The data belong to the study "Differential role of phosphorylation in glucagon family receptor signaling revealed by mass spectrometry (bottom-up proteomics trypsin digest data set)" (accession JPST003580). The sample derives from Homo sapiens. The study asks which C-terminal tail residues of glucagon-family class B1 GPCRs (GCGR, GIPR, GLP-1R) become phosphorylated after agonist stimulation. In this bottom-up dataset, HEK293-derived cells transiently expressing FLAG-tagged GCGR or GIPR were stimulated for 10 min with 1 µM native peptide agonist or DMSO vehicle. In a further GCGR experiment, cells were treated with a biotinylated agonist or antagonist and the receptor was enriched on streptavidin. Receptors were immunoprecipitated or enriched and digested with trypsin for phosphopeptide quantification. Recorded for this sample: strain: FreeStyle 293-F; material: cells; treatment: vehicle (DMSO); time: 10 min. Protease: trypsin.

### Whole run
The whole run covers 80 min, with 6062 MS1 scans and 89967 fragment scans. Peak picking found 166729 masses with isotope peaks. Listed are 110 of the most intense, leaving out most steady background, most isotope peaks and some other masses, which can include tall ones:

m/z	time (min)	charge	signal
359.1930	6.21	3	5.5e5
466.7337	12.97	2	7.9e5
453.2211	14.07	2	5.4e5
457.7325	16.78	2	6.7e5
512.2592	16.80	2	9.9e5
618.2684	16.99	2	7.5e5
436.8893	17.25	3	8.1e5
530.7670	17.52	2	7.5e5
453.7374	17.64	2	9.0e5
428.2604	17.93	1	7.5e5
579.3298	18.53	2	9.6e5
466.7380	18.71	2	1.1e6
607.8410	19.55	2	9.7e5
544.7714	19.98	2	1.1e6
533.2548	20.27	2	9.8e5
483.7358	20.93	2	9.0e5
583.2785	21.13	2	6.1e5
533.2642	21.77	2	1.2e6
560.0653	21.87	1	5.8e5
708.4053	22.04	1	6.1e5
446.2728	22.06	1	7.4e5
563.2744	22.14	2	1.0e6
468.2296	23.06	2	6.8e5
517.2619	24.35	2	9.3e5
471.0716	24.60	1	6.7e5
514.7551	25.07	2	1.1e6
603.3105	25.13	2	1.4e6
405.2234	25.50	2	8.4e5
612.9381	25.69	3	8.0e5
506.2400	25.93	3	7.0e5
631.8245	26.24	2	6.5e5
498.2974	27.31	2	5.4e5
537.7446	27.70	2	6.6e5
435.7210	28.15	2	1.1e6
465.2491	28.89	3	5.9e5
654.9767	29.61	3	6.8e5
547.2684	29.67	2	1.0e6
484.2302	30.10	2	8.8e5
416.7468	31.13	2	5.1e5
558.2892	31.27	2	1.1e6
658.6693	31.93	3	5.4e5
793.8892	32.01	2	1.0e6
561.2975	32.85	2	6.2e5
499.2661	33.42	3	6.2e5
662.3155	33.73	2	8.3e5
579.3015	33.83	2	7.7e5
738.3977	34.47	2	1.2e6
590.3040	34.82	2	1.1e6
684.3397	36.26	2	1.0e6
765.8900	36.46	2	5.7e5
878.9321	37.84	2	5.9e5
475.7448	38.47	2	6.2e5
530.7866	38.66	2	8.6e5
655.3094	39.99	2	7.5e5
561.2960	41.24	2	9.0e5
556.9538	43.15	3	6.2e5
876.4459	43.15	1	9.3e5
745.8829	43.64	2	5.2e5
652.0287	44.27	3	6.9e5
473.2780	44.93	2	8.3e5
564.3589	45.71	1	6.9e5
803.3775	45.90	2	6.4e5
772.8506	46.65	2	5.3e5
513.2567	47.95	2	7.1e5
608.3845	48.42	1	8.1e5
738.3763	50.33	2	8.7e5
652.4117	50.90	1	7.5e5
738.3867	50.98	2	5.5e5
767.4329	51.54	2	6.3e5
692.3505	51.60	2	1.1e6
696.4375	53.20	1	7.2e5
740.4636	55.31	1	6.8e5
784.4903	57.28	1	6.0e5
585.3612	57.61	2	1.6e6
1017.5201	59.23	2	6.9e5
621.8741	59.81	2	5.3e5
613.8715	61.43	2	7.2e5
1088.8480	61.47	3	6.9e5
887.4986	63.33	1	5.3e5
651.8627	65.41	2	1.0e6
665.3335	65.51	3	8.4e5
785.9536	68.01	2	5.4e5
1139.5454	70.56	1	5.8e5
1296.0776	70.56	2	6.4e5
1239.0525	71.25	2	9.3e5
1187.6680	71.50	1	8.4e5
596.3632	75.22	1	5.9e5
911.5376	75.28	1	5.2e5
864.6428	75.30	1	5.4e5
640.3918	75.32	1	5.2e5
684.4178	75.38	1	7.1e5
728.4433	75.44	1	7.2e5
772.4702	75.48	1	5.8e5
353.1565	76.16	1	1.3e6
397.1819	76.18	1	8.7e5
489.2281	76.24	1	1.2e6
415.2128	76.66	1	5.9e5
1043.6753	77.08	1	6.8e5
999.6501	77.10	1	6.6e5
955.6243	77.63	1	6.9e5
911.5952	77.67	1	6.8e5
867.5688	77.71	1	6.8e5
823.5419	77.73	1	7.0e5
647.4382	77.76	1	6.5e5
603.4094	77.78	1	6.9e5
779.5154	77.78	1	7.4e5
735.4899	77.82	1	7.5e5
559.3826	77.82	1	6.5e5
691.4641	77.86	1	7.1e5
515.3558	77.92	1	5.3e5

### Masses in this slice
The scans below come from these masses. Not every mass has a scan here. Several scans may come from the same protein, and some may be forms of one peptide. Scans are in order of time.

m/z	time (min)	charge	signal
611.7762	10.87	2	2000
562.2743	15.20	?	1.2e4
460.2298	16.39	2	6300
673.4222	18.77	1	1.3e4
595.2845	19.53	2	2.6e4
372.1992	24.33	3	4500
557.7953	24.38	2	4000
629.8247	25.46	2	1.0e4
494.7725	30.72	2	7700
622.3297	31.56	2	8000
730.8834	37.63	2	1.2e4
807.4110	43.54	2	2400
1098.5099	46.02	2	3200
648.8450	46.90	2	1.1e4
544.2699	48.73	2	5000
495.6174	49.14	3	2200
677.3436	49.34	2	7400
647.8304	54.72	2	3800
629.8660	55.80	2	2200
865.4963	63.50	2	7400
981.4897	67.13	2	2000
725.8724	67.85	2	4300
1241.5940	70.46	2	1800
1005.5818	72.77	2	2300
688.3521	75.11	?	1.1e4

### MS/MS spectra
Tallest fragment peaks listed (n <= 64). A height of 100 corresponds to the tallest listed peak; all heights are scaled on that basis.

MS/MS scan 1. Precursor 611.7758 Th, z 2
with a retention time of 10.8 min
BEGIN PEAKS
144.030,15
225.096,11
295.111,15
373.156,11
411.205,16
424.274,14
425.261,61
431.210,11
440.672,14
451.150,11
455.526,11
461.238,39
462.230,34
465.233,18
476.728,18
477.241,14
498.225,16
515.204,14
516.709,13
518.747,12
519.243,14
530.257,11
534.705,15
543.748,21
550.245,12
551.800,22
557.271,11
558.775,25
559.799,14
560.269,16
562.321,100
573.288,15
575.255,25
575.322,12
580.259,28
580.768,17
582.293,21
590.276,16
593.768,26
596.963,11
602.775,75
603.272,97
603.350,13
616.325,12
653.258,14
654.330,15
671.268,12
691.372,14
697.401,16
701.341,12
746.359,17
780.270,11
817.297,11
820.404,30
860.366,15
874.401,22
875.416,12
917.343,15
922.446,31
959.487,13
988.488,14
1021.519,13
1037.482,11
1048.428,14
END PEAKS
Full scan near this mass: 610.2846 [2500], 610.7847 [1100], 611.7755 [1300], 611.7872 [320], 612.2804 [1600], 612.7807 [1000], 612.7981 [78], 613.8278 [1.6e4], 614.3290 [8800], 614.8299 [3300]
Assignments: y(3) at 425.261, y(7)^2 at 461.238, y(8)^2 at 518.747, y(4) at 562.321, precursor-H2O^2 at 602.775, precursor-NH3^2 at 603.272, y(5) at 691.372, b(6)-H2O at 780.270, y(6) at 820.404, b(7)-H2O at 917.343, b(8) at 1048.428
Candidates:
* [+57.0215]-EDTEEHHLR: more likely than not
* E[+57.0215]DTEEHHLR: less likely
These differ only in where the modification sits.

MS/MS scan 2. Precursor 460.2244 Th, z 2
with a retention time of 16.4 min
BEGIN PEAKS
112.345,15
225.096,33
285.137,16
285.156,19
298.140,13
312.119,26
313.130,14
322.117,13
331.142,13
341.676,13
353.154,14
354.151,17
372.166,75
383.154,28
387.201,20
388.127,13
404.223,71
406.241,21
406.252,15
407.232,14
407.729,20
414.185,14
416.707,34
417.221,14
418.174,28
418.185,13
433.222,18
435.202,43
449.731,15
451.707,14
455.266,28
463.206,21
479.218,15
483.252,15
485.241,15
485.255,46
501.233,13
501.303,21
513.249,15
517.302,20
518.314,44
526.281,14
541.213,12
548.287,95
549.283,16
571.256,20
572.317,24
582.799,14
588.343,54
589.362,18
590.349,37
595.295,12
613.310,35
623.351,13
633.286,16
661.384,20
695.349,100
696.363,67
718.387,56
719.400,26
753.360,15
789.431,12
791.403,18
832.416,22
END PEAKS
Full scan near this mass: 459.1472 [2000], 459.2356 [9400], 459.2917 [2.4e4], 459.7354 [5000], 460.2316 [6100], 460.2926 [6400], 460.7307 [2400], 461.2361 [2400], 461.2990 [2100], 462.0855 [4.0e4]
Assignments: b(2) at 225.096, b(3)-H2O at 354.151, b(3) at 372.166, y(6)^2 at 416.707, y(3)-NH3 at 418.174, y(3) at 435.202, precursor-NH3^2 at 451.707, b(4) at 485.255, int. HFLQ at 526.281, y(4) at 548.287, b(5)-H2O at 595.295, b(5) at 613.310, y(5) at 695.349, y(6) at 832.416
Candidates:
* SHFLQC[+57.0215]K: highly likely

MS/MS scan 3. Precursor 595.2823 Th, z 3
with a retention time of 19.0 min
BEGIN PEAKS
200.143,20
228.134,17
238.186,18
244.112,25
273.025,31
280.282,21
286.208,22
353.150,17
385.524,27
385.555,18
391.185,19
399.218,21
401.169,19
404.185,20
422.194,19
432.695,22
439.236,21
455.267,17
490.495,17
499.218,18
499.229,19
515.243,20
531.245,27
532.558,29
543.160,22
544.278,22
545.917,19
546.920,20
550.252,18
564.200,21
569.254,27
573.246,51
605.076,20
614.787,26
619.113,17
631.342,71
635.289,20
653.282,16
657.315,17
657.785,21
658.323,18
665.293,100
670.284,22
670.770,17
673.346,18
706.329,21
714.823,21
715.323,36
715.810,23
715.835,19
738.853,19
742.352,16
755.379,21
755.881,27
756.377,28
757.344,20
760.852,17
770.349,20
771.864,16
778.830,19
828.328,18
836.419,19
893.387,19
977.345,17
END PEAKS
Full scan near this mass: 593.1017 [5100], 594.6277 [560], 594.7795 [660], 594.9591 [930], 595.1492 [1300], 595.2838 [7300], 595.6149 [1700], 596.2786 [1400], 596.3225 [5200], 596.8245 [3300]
Assignments: no ion series assigned
Candidates: no peptide assigned

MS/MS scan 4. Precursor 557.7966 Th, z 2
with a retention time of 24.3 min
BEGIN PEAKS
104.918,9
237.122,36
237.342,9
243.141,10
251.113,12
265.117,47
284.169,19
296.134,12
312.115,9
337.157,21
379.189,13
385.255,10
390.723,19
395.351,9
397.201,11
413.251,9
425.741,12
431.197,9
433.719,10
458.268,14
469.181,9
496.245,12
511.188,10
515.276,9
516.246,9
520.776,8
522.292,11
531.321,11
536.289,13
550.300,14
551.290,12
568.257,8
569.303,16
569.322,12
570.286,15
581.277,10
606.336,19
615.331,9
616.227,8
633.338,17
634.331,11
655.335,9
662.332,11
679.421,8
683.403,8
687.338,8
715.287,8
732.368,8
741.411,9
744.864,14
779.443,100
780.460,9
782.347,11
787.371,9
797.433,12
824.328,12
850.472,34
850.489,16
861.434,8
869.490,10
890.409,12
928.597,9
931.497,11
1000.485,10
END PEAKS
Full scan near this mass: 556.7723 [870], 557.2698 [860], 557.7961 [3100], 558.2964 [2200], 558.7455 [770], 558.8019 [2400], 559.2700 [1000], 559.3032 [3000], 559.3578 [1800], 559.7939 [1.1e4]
Assignments: a(2) at 237.122, b(2) at 265.117, y(2) at 284.169, y(8)^2 at 425.741, y(5)-H2O at 551.290, y(5) at 569.303, y(7) at 779.443, y(8) at 850.472
Candidates:
* TYAPIGEVHK: almost certain

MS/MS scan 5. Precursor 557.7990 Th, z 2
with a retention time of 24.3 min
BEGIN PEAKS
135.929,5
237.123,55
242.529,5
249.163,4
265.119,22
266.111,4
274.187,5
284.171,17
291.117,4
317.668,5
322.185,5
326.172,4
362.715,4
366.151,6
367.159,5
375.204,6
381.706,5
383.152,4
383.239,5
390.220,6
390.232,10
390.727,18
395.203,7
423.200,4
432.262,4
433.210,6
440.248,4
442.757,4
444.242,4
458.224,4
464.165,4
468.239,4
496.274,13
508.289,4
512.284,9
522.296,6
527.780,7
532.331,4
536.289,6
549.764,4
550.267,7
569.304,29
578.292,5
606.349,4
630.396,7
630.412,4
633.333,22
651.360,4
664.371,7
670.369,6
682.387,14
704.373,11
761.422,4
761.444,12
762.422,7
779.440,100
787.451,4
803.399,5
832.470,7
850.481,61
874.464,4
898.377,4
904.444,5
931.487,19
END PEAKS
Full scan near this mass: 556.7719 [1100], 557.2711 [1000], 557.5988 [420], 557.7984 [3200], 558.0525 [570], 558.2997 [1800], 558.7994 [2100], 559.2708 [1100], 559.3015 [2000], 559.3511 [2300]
The same precursor as scan 4 and at about the same time. Recurring here: scan 4's b(2), y(2), y(5), y(7) and y(8).
Assignments: a(2) at 237.123, b(2) at 265.119, y(2) at 284.171, y(7)-NH3^2 at 381.706, y(3) at 383.239, y(7)^2 at 390.220, int. GEVH at 423.200, b(4) at 433.210, int. PIGEV at 496.274, y(4) at 512.284, y(5) at 569.304, int. PIGEVH at 633.333, y(6)-H2O at 664.371, y(6) at 682.387, y(7)-H2O at 761.422, y(7)-NH3 at 762.422, y(7) at 779.440, y(8)-H2O at 832.470, y(8) at 850.481
Candidates:
* TYAPIGEVHK: almost certain

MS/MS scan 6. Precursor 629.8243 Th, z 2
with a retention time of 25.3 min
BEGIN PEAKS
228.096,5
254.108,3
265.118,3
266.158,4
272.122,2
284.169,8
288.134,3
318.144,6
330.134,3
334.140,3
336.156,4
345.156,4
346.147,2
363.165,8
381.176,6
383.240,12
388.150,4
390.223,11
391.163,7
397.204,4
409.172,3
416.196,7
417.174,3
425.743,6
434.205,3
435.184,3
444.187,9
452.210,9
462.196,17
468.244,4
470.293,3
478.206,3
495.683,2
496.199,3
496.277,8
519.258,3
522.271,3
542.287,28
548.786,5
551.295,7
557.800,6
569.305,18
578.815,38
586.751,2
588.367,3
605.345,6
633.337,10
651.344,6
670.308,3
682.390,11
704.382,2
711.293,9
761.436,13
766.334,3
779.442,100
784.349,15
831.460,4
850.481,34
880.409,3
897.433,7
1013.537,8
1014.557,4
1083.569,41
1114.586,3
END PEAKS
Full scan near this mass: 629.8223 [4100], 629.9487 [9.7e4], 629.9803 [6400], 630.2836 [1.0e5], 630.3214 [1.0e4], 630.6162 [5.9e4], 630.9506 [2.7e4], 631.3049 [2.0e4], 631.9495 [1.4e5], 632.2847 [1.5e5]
Relative to scan 5, the neutral mass is about 144.05 Da heavier. Recurring here: that scan's y(2), y(3), y(5), y(6), y(7), y(7)^2 and y(8). Moved by the same mass: scan 5's b(2) to 409.172 (b(4) here).
Assignments: b(3)-H2O at 228.096, int. TY at 265.118, y(2) at 284.169, int. TYA-H2O at 318.144, int. TYA at 336.156, a(4) at 381.176, y(3) at 383.240, y(7)^2 at 390.223, b(4)-H2O at 391.163, b(4) at 409.172, y(8)^2 at 425.743, b(5)-H2O at 462.196, int. PIGEV at 496.277, y(10)-H2O^2 at 548.786, y(5)-H2O at 551.295, y(10)^2 at 557.800, y(5) at 569.305, int. PIGEVH at 633.337, y(6) at 682.390, y(7)-H2O at 761.436, y(7) at 779.442, y(8) at 850.481, y(9) at 1013.537, y(10) at 1114.586
Candidates:
* GSTYAPIGEVHK: almost certain

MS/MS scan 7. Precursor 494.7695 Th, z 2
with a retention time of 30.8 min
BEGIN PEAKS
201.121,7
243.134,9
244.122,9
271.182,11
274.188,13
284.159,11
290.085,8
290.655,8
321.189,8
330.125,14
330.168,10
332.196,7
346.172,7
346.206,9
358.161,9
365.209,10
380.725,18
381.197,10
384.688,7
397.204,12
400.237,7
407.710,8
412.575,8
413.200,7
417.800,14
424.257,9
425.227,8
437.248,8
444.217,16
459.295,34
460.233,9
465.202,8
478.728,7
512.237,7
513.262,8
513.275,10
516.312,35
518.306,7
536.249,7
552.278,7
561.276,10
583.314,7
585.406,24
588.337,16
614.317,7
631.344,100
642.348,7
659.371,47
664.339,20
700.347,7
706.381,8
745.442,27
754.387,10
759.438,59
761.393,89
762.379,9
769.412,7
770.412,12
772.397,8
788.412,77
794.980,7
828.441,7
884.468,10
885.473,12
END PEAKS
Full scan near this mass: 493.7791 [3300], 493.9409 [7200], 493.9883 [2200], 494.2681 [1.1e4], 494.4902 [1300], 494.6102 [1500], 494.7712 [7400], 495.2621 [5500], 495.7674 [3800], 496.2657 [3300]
Assignments: b(2) at 201.121, y(6)-H2O^2 at 321.189, b(3) at 330.168, y(3) at 346.206, y(4) at 459.295, b(5)-H2O at 512.237, y(5) at 588.337, y(6)-NH3 at 642.348, y(6) at 659.371, y(7)-H2O at 770.412, y(7) at 788.412, y(8)-NH3 at 884.468
Candidates:
* SLEAELQAK: almost certain

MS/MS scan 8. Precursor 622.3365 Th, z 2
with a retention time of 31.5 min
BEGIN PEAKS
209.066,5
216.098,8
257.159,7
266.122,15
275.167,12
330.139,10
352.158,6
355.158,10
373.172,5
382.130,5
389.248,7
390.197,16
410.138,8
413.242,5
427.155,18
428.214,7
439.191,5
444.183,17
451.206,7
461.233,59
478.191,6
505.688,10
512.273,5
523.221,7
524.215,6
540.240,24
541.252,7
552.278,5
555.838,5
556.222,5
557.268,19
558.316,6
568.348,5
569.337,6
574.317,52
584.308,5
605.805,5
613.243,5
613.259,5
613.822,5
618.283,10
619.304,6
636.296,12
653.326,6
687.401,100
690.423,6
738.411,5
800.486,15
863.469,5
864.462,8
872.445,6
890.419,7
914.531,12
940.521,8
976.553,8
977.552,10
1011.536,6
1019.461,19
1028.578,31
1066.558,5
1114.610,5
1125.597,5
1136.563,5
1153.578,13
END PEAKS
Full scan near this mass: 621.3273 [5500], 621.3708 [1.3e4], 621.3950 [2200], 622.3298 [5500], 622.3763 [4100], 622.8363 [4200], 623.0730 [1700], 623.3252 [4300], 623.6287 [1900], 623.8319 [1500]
Assignments: b(2) at 216.098, y(2)-H2O at 257.159, y(2) at 275.167, b(3) at 330.139, y(3)-NH3 at 373.172, y(3) at 390.197, int. LLAD at 413.242, b(4)-NH3 at 427.155, int. LADQ at 428.214, b(4) at 444.183, y(4) at 461.233, b(5)-NH3 at 540.240, b(5) at 557.268, y(5) at 574.317, precursor-NH3^2 at 613.822, b(6)-NH3 at 653.326, y(6) at 687.401, y(7) at 800.486, y(8) at 914.531, y(9)-NH3 at 1011.536, y(9) at 1028.578, y(10)-NH3 at 1125.597
Candidates:
* TNNNLLLADQK: almost certain

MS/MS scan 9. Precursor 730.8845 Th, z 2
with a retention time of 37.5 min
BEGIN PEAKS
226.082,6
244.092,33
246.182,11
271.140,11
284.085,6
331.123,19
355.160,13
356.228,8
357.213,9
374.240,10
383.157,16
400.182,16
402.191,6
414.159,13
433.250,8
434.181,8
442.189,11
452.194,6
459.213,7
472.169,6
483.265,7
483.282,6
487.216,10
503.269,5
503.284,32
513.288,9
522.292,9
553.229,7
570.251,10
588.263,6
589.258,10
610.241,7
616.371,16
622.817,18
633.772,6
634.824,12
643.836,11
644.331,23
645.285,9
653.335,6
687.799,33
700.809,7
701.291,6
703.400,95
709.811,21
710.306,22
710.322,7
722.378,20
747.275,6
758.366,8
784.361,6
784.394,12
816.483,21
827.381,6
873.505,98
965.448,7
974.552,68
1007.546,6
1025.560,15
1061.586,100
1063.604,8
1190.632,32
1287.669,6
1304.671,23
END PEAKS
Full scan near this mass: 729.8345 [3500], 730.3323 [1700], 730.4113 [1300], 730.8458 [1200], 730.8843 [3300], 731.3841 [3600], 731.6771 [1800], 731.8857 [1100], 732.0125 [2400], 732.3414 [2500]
Assignments: int. NE-H2O at 226.082, int. NE at 244.092, y(2) at 246.182, b(3) at 271.140, int. NES at 331.123, y(3)-H2O at 356.228, y(3)-NH3 at 357.213, y(3) at 374.240, b(4)-NH3 at 383.157, b(4) at 400.182, b(5) at 487.216, y(4) at 503.284, y(10)-H2O^2 at 522.292, b(6)-H2O at 570.251, b(6) at 588.263, y(5) at 616.371, y(12)-H2O^2 at 643.836, y(12)-NH3^2 at 644.331, b(7) at 645.285, y(6) at 703.400, precursor-NH3^2 at 722.378, b(8) at 758.366, y(7) at 816.483, y(8) at 873.505, y(9) at 974.552, y(10) at 1061.586, y(11) at 1190.632, y(12) at 1304.671
Candidates:
* GVNESTGLSLEQVK: almost certain

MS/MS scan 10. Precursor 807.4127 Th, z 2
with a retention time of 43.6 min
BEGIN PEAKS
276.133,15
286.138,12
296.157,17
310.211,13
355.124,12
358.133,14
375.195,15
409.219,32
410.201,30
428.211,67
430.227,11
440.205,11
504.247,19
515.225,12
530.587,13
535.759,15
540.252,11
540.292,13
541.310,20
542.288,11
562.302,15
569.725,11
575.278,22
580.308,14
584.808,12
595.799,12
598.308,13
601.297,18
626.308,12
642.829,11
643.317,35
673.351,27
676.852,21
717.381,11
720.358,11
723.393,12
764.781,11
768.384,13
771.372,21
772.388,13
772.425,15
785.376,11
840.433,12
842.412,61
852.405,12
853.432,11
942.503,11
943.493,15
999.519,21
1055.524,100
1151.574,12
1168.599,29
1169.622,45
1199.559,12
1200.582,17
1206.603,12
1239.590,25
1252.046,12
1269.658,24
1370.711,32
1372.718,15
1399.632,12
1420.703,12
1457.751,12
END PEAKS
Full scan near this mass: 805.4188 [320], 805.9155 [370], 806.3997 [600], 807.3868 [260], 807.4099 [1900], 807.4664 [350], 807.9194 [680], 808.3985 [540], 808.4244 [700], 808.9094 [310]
Assignments: y(3) at 409.219, b(4)-H2O at 428.211, int. TTLN at 430.227, y(10)^2 at 584.808, y(5) at 643.317, b(6) at 673.351, y(12)-H2O^2 at 676.852, y(13)-H2O^2 at 720.358, y(6) at 771.372, b(7) at 772.425, y(7) at 842.412, y(9) at 1055.524, y(10)-NH3 at 1151.574, y(10) at 1168.599, y(11) at 1269.658, y(12) at 1370.711, y(13) at 1457.751
Candidates:
* [+57.0215]-VSTTLNVAQAYYAR: highly likely

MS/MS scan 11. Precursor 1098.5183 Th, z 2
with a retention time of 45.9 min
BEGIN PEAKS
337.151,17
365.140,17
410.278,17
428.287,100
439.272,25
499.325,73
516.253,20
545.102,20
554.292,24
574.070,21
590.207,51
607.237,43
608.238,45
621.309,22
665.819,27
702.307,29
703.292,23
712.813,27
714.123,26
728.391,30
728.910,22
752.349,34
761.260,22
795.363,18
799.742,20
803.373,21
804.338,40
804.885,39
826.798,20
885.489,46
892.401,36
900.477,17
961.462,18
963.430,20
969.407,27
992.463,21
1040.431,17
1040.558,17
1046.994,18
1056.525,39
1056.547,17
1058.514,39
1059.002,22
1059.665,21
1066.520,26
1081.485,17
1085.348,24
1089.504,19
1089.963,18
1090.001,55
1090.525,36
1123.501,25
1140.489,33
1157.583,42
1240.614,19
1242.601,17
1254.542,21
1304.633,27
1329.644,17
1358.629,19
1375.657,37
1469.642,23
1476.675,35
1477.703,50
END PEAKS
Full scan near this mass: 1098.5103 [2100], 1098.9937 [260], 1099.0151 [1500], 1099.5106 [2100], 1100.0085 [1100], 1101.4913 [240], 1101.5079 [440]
Assignments: y(4)-H2O at 410.278, y(4) at 428.287, y(5) at 499.325, b(5)-NH3 at 590.207, b(5) at 607.237, b(6)-H2O at 702.307, b(6)-NH3 at 703.292, y(7) at 728.391, b(7)-NH3 at 804.338, b(8) at 892.401, y(11) at 1056.525, precursor-H2O^2 at 1089.504, precursor-NH3^2 at 1090.001, b(10) at 1140.489, y(12) at 1157.583, y(13)-CH4SO at 1240.614, y(13) at 1304.633, y(14)-NH3 at 1358.629, y(14) at 1375.657
Candidates:
* QSFDEITAM[+15.9949]TGDGVNDAPALK: highly likely

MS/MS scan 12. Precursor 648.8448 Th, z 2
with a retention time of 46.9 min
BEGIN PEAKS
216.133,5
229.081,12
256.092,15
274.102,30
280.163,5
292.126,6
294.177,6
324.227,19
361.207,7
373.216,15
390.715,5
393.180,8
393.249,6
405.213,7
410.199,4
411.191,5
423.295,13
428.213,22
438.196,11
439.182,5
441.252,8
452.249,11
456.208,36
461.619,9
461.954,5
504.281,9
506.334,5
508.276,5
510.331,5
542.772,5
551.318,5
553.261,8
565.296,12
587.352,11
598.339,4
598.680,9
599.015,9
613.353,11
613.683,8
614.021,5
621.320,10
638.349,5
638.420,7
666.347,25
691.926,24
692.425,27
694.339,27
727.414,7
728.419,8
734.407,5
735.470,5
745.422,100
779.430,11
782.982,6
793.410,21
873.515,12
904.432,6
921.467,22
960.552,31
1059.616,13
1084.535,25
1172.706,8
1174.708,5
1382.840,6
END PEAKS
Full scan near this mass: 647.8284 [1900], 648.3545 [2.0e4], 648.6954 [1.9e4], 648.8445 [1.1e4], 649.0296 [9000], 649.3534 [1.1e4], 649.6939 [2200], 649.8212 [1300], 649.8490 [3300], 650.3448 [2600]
Assignments: y(3) at 361.207, b(4) at 504.281, y(4) at 508.276, y(9)^2 at 542.772, y(5) at 565.296, y(6) at 694.339, y(7) at 793.410, y(8)-NH3 at 904.432, y(8) at 921.467, y(9) at 1084.535
Candidates:
* VLYQVEGFVDK: almost certain

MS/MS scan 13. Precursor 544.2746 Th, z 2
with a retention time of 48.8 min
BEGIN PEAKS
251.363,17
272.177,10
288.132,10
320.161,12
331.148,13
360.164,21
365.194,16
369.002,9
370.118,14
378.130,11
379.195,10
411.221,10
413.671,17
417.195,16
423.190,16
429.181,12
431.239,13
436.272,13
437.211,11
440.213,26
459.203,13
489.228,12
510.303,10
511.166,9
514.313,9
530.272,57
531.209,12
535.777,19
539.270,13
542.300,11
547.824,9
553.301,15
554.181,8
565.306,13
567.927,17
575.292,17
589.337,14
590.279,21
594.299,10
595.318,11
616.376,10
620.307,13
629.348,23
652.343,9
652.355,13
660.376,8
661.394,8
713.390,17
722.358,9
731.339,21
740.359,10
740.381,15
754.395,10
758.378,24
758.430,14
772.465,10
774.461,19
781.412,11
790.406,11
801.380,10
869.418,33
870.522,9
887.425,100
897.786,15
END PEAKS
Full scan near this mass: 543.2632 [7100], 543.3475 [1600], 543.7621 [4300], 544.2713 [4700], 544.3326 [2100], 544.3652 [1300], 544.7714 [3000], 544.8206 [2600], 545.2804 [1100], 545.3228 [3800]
Assignments: y(3) at 360.164, y(4) at 417.195, b(4) at 459.203, y(5) at 530.272, y(6) at 629.348, y(7)-H2O at 740.381, y(7) at 758.378, y(8)-H2O at 869.418, y(8) at 887.425
Candidates:
* TVEEVLGHFG: almost certain

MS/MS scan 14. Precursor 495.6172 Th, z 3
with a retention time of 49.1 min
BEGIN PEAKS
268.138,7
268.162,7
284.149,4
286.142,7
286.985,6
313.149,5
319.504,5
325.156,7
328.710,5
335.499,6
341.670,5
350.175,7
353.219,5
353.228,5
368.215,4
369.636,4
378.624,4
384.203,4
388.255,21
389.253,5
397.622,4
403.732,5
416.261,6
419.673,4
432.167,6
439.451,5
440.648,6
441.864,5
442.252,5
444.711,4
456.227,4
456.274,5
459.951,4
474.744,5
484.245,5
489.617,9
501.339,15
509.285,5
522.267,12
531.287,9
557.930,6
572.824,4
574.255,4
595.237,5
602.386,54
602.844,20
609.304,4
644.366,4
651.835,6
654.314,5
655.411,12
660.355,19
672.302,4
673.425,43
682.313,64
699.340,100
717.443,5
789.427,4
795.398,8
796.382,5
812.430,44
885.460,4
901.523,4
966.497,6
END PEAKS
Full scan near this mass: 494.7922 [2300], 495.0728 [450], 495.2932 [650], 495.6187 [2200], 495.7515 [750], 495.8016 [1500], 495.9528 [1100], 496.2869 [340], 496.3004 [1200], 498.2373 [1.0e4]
Assignments: b(2)-NH3 at 268.138, b(5)^2 at 350.175, y(3) at 388.255, b(8)-NH3^2 at 484.245, precursor-H2O^3 at 489.617, y(4) at 501.339, b(4)-H2O at 509.285, y(5) at 602.386, y(6)-H2O at 655.411, y(6) at 673.425, b(5)-NH3 at 682.313, b(5) at 699.340, b(6)-NH3 at 795.398, b(6) at 812.430, b(8)-H2O at 966.497
Candidates:
* QRLED[+57.0215]LATLIQK: less likely
* QRLE[+57.0215]DLATLIQK: less likely
* [+57.0215]-QRLEDLATLIQK: less likely
These differ only in where the modification sits.

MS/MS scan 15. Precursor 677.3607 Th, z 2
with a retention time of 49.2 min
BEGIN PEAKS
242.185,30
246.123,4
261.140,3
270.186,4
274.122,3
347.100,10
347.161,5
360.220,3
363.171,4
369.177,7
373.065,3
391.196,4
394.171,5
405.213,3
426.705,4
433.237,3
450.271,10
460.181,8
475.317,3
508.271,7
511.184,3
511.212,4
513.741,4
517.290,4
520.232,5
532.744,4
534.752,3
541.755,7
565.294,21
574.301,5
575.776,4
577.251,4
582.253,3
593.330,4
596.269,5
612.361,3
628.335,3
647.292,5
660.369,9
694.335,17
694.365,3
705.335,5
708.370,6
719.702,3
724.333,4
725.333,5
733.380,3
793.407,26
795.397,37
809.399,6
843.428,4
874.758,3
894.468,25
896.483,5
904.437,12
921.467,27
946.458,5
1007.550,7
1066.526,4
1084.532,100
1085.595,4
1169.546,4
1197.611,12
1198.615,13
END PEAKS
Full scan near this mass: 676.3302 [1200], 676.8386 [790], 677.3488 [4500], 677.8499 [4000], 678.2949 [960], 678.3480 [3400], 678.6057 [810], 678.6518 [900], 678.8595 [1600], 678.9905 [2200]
Relative to scan 12, the neutral mass is about 57.03 Da heavier. Shared peaks include scan 12's y(4), y(5), y(6), y(7), y(8) and y(9).
Assignments: a(2) at 242.185, b(2) at 270.186, int. YQV at 391.196, int. LYQ at 405.213, b(3) at 433.237, y(4) at 508.271, y(5) at 565.294, b(5) at 660.369, y(6) at 694.335, y(7) at 793.407, y(8)-NH3 at 904.437, y(8) at 921.467, y(9)-H2O at 1066.526, y(9) at 1084.532, y(10) at 1197.611, y(10) M+1 at 1198.615
Candidates:
* [+57.0215]-VLYQVEGFVDK: more likely than not

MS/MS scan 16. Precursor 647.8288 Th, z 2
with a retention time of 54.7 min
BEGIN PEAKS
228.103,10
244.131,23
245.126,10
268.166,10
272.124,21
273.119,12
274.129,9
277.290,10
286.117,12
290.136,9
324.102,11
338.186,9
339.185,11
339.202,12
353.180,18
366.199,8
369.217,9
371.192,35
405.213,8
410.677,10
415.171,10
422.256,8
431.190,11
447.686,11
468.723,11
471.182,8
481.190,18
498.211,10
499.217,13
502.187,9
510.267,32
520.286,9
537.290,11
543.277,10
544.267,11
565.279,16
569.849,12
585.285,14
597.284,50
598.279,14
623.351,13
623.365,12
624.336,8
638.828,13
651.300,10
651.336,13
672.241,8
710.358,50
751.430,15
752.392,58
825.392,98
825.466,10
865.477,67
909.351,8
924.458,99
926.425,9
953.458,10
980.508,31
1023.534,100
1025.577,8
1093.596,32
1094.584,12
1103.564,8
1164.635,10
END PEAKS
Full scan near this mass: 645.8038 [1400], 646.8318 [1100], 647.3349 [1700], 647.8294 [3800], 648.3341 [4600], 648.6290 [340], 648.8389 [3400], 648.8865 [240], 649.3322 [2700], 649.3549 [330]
Assignments: a(2) at 244.131, b(2) at 272.124, int. C[+57.0215]Y at 324.102, y(2) at 338.186, b(3)-H2O at 353.180, b(3) at 371.192, y(3)-NH3 at 481.190, y(3) at 498.211, b(5) at 585.285, y(4) at 597.284, precursor-H2O^2 at 638.828, y(5) at 710.358, y(6) at 825.392, y(7) at 924.458, y(8) at 1023.534
Candidates:
* [+57.0215]-DVVVDLVC[+57.0215]YR: more likely than not
* D[+57.0215]VVVDLVC[+57.0215]YR: less likely
These differ only in where the modification sits.

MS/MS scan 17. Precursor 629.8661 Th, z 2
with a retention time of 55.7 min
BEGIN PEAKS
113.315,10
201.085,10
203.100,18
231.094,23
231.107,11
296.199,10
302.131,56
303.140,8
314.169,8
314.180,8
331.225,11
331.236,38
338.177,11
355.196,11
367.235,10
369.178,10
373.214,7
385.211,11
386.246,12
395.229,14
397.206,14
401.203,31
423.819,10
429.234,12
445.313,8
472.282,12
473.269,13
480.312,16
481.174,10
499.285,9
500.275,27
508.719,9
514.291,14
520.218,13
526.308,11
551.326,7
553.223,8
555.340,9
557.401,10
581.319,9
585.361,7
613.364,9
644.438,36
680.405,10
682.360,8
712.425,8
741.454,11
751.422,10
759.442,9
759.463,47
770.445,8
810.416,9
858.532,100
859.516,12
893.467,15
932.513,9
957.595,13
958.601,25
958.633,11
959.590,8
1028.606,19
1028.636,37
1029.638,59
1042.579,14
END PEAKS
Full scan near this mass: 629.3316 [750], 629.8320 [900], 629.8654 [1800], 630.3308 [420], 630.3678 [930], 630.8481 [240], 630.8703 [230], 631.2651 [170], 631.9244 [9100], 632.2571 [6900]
Assignments: int. EA at 201.085, a(2) at 203.100, b(2) at 231.094, b(3) at 302.131, int. VVD at 314.169, y(3) at 331.236, int. AVVD at 385.211, b(4) at 401.203, int. DSIL at 429.234, b(5) at 500.275, y(5) at 557.401, y(6) at 644.438, y(7)-H2O at 741.454, y(7) at 759.463, y(8) at 858.532, y(9) at 957.595, y(10) at 1028.636
Candidates:
* TEAVVDSILAIK: almost certain

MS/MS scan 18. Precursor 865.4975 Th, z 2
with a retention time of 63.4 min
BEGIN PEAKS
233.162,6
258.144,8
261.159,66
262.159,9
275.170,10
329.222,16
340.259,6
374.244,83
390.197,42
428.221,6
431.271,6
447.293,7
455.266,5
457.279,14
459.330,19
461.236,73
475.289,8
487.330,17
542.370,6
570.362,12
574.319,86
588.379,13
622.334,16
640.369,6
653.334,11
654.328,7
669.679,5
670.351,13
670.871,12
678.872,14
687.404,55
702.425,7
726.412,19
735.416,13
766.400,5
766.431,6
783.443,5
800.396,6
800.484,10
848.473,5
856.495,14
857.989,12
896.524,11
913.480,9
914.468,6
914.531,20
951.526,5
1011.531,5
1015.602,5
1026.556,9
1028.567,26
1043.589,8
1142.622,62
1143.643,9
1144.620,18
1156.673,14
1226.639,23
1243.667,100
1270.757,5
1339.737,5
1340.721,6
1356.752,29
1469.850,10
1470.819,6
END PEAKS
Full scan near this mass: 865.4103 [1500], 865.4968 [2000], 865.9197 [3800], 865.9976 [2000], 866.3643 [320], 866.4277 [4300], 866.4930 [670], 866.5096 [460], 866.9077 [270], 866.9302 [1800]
Compared with scan 8, the neutral mass is about 486.32 Da heavier. Recurring here: scan 8's y(2), y(3), y(4), y(5), y(6), y(7), y(8) and y(9). Moved by the same mass: that scan's b(2) to 702.425 (b(6) here), b(5) to 1043.589 (b(9) here).
Assignments: a(2) at 233.162, y(2)-NH3 at 258.144, b(2) at 261.159, y(2) at 275.170, int. LLL at 340.259, b(3) at 374.244, y(3) at 390.197, a(4) at 459.330, y(4) at 461.236, int. FLLT at 475.289, b(4) at 487.330, b(5)-H2O at 570.362, y(5) at 574.319, b(5) at 588.379, y(11)^2 at 622.334, y(12)^2 at 678.872, y(6) at 687.404, b(6) at 702.425, y(13)-H2O^2 at 726.412, y(13)^2 at 735.416, y(7) at 800.484, precursor-H2O^2 at 856.495, y(8)-H2O at 896.524, b(8)-NH3 at 913.480, y(8) at 914.531, y(9)-NH3 at 1011.531, b(9)-NH3 at 1026.556, y(9) at 1028.567, b(9) at 1043.589, y(10) at 1142.622, b(10) at 1156.673, y(11)-NH3 at 1226.639, y(11) at 1243.667, y(12)-NH3 at 1339.737, y(12) at 1356.752, y(13) at 1469.850
Candidates:
* IFLLTNNNLLLADQK: almost certain

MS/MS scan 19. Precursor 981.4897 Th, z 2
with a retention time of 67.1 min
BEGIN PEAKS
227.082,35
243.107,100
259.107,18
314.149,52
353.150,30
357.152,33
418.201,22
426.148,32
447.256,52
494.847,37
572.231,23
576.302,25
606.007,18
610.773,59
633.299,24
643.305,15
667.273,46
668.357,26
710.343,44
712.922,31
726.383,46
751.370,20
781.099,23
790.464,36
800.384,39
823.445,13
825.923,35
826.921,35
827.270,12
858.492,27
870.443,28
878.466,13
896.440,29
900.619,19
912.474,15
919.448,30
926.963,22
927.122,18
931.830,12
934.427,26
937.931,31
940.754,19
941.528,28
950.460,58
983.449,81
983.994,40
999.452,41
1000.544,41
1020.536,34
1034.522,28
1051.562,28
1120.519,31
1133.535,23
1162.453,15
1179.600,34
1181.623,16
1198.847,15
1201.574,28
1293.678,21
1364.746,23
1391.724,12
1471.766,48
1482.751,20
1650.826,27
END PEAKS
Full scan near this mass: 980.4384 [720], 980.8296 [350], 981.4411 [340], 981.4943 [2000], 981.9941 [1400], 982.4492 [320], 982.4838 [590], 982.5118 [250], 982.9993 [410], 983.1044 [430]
Assignments: b(2) at 243.107, b(3) at 314.149, y(5) at 447.256, y(9) at 919.448, y(11) at 1179.600, y(13) at 1391.724
Candidates:
* [+57.0215]-ANAPC[+57.0215]VIFIDELDSVGGK: about even

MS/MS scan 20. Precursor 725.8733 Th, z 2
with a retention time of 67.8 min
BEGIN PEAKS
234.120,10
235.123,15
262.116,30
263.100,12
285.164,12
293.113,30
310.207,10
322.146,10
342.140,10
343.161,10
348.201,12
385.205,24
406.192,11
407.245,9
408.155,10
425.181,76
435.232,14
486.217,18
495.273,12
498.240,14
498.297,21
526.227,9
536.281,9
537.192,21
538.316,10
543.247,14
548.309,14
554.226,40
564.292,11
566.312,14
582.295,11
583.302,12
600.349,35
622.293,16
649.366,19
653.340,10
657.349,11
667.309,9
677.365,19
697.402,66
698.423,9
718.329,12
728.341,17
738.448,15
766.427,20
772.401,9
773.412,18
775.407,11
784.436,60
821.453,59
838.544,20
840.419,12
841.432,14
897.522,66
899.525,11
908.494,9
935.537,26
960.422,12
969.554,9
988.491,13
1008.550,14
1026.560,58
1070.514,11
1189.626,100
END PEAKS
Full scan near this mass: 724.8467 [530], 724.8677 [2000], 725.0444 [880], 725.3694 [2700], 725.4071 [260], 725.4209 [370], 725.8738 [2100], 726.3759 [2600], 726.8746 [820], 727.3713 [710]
Assignments: b(2) at 262.116, int. YE at 293.113, int. PHI at 348.201, b(3)-NH3 at 408.155, b(3) at 425.181, int. LSPH at 435.232, b(8)-NH3^2 at 486.217, int. PHIF at 495.273, a(4) at 526.227, b(4)-NH3 at 537.192, b(4) at 554.226, int. PHIFA at 566.312, y(5) at 600.349, b(5) at 667.309, y(6) at 697.402, y(7)-H2O at 766.427, y(7) at 784.436, y(8) at 897.522, y(9)-H2O at 1008.550, y(9) at 1026.560, y(10) at 1189.626
Candidates:
* NFYELSPHIFAL: almost certain

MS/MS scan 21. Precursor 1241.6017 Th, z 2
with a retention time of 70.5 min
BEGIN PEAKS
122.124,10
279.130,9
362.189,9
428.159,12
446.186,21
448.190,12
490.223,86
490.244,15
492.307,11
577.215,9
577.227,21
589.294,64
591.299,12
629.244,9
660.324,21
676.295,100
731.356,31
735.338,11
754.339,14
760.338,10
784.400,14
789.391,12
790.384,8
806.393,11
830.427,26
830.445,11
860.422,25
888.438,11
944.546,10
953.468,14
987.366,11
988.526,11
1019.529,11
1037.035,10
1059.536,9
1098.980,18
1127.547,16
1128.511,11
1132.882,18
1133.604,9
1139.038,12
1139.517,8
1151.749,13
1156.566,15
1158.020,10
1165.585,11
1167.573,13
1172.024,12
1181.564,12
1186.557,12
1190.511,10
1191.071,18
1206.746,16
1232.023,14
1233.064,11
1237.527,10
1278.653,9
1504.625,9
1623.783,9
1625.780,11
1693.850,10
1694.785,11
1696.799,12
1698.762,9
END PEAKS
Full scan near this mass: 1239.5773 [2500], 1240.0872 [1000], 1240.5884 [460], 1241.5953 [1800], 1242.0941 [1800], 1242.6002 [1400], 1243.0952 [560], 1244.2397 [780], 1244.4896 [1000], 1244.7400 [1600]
Assignments: b(4) at 446.186, y(4) at 490.223, b(5) at 577.227, y(5) at 589.294, y(6) at 660.324, b(6) at 676.295, y(7) at 731.356, b(7) at 789.391, y(8) at 830.445, b(8) at 860.422, y(18)^2 at 953.468, precursor-NH3^2 at 1233.064, y(12) at 1278.653
Candidates:
* [+57.0215]-TASEMVLADDNFSTIVAAVEEGR: more likely than not

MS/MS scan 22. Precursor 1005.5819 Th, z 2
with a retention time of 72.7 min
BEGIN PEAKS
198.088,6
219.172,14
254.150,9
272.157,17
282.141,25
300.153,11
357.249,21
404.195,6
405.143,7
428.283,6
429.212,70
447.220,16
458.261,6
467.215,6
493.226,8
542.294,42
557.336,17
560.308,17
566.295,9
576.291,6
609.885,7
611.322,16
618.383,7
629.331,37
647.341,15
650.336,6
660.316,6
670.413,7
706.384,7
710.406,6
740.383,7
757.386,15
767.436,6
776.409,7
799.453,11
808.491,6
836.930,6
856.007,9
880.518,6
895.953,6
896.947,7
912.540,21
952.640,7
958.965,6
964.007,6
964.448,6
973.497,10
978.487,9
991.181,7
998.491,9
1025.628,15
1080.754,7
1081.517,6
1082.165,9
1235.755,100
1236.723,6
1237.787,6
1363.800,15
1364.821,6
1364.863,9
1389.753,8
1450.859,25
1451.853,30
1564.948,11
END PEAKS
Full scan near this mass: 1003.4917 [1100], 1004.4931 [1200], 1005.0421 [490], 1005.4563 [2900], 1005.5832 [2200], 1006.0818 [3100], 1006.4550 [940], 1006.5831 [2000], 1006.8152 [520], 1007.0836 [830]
Assignments: a(2) at 272.157, b(2)-H2O at 282.141, b(2) at 300.153, y(3) at 357.249, y(4) at 428.283, b(3)-H2O at 429.212, b(3) at 447.220, b(4)-H2O at 542.294, y(5) at 557.336, b(4) at 560.308, y(11)^2 at 618.383, b(5)-H2O at 629.331, b(5) at 647.341, y(6) at 670.413, b(6)-H2O at 757.386, y(7) at 799.453, y(15)^2 at 856.007, y(8) at 912.540, y(9) at 1025.628, y(11) at 1235.755, y(12) at 1363.800, y(13) at 1450.859, y(13) M+1 at 1451.853
Candidates:
* E[+57.0215]IFLSQPILLELEAPLK: less likely
* [+57.0215]-EIFLSQPILLELEAPLK: less likely
These differ only in where the modification sits.

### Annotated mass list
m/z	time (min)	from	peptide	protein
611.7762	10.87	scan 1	[+57.0215]-EDTEEHHLR (site uncertain)	HNRNPA2B1 (or a close relative)
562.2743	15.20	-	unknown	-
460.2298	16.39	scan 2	SHFLQC[+57.0215]K	ATP2A2
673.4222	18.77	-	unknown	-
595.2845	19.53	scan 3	unknown	-
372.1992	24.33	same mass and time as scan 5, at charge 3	TYAPIGEVHK	ATP2A2
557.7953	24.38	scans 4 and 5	TYAPIGEVHK	ATP2A2
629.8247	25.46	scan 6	GSTYAPIGEVHK	ATP2A2
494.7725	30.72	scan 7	SLEAELQAK	SFXN1
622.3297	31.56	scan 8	TNNNLLLADQK	MYO1B
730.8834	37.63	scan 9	GVNESTGLSLEQVK	ATP2A2
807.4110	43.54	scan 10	[+57.0215]-VSTTLNVAQAYYAR	MYO1B
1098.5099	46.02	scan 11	QSFDEITAM[+15.9949]TGDGVNDAPALK	ATP2A2
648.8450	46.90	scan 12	VLYQVEGFVDK	MYO1B
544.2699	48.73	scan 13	TVEEVLGHFG	ATP2A2
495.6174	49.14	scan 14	QRLED[+57.0215]LATLIQK (only a guess)	MYO1B, if the peptide is right
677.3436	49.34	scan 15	[+57.0215]-VLYQVEGFVDK (uncertain)	MYO1B, if the peptide is right
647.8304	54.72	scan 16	[+57.0215]-DVVVDLVC[+57.0215]YR (uncertain)	OGDH (or a close relative), if the peptide is right
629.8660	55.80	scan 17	TEAVVDSILAIK	CCT6A
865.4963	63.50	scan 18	IFLLTNNNLLLADQK	MYO1B
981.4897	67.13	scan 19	[+57.0215]-ANAPC[+57.0215]VIFIDELDSVGGK (only a guess)	YME1L1, if the peptide is right
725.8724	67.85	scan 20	NFYELSPHIFAL	MYO1B
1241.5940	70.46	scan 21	[+57.0215]-TASEMVLADDNFSTIVAAVEEGR (uncertain)	ATP2A2 (or a close relative), if the peptide is right
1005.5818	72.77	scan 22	E[+57.0215]IFLSQPILLELEAPLK (only a guess)	PPP1CB (or a close relative), if the peptide is right
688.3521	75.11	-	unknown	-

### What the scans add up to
- Scans 2, 4, 5, 6, 9, 11 and 13: 6 peptides of Sarcoplasmic/endoplasmic reticulum calcium ATPase 2 (ATP2A2, P16615). These scans cover residues 8-30, 386-397, 691-711 and 870-876 of its 1042 residues. Scan 21 may belong here too.
- Scans 8, 10, 12, 18 and 20: 5 peptides of Unconventional myosin-Ib (MYO1B, O43795). These scans cover residues 76-87, 336-349, 519-529 and 1007-1021 of its 1136 residues. Scans 14 and 15 may belong here too.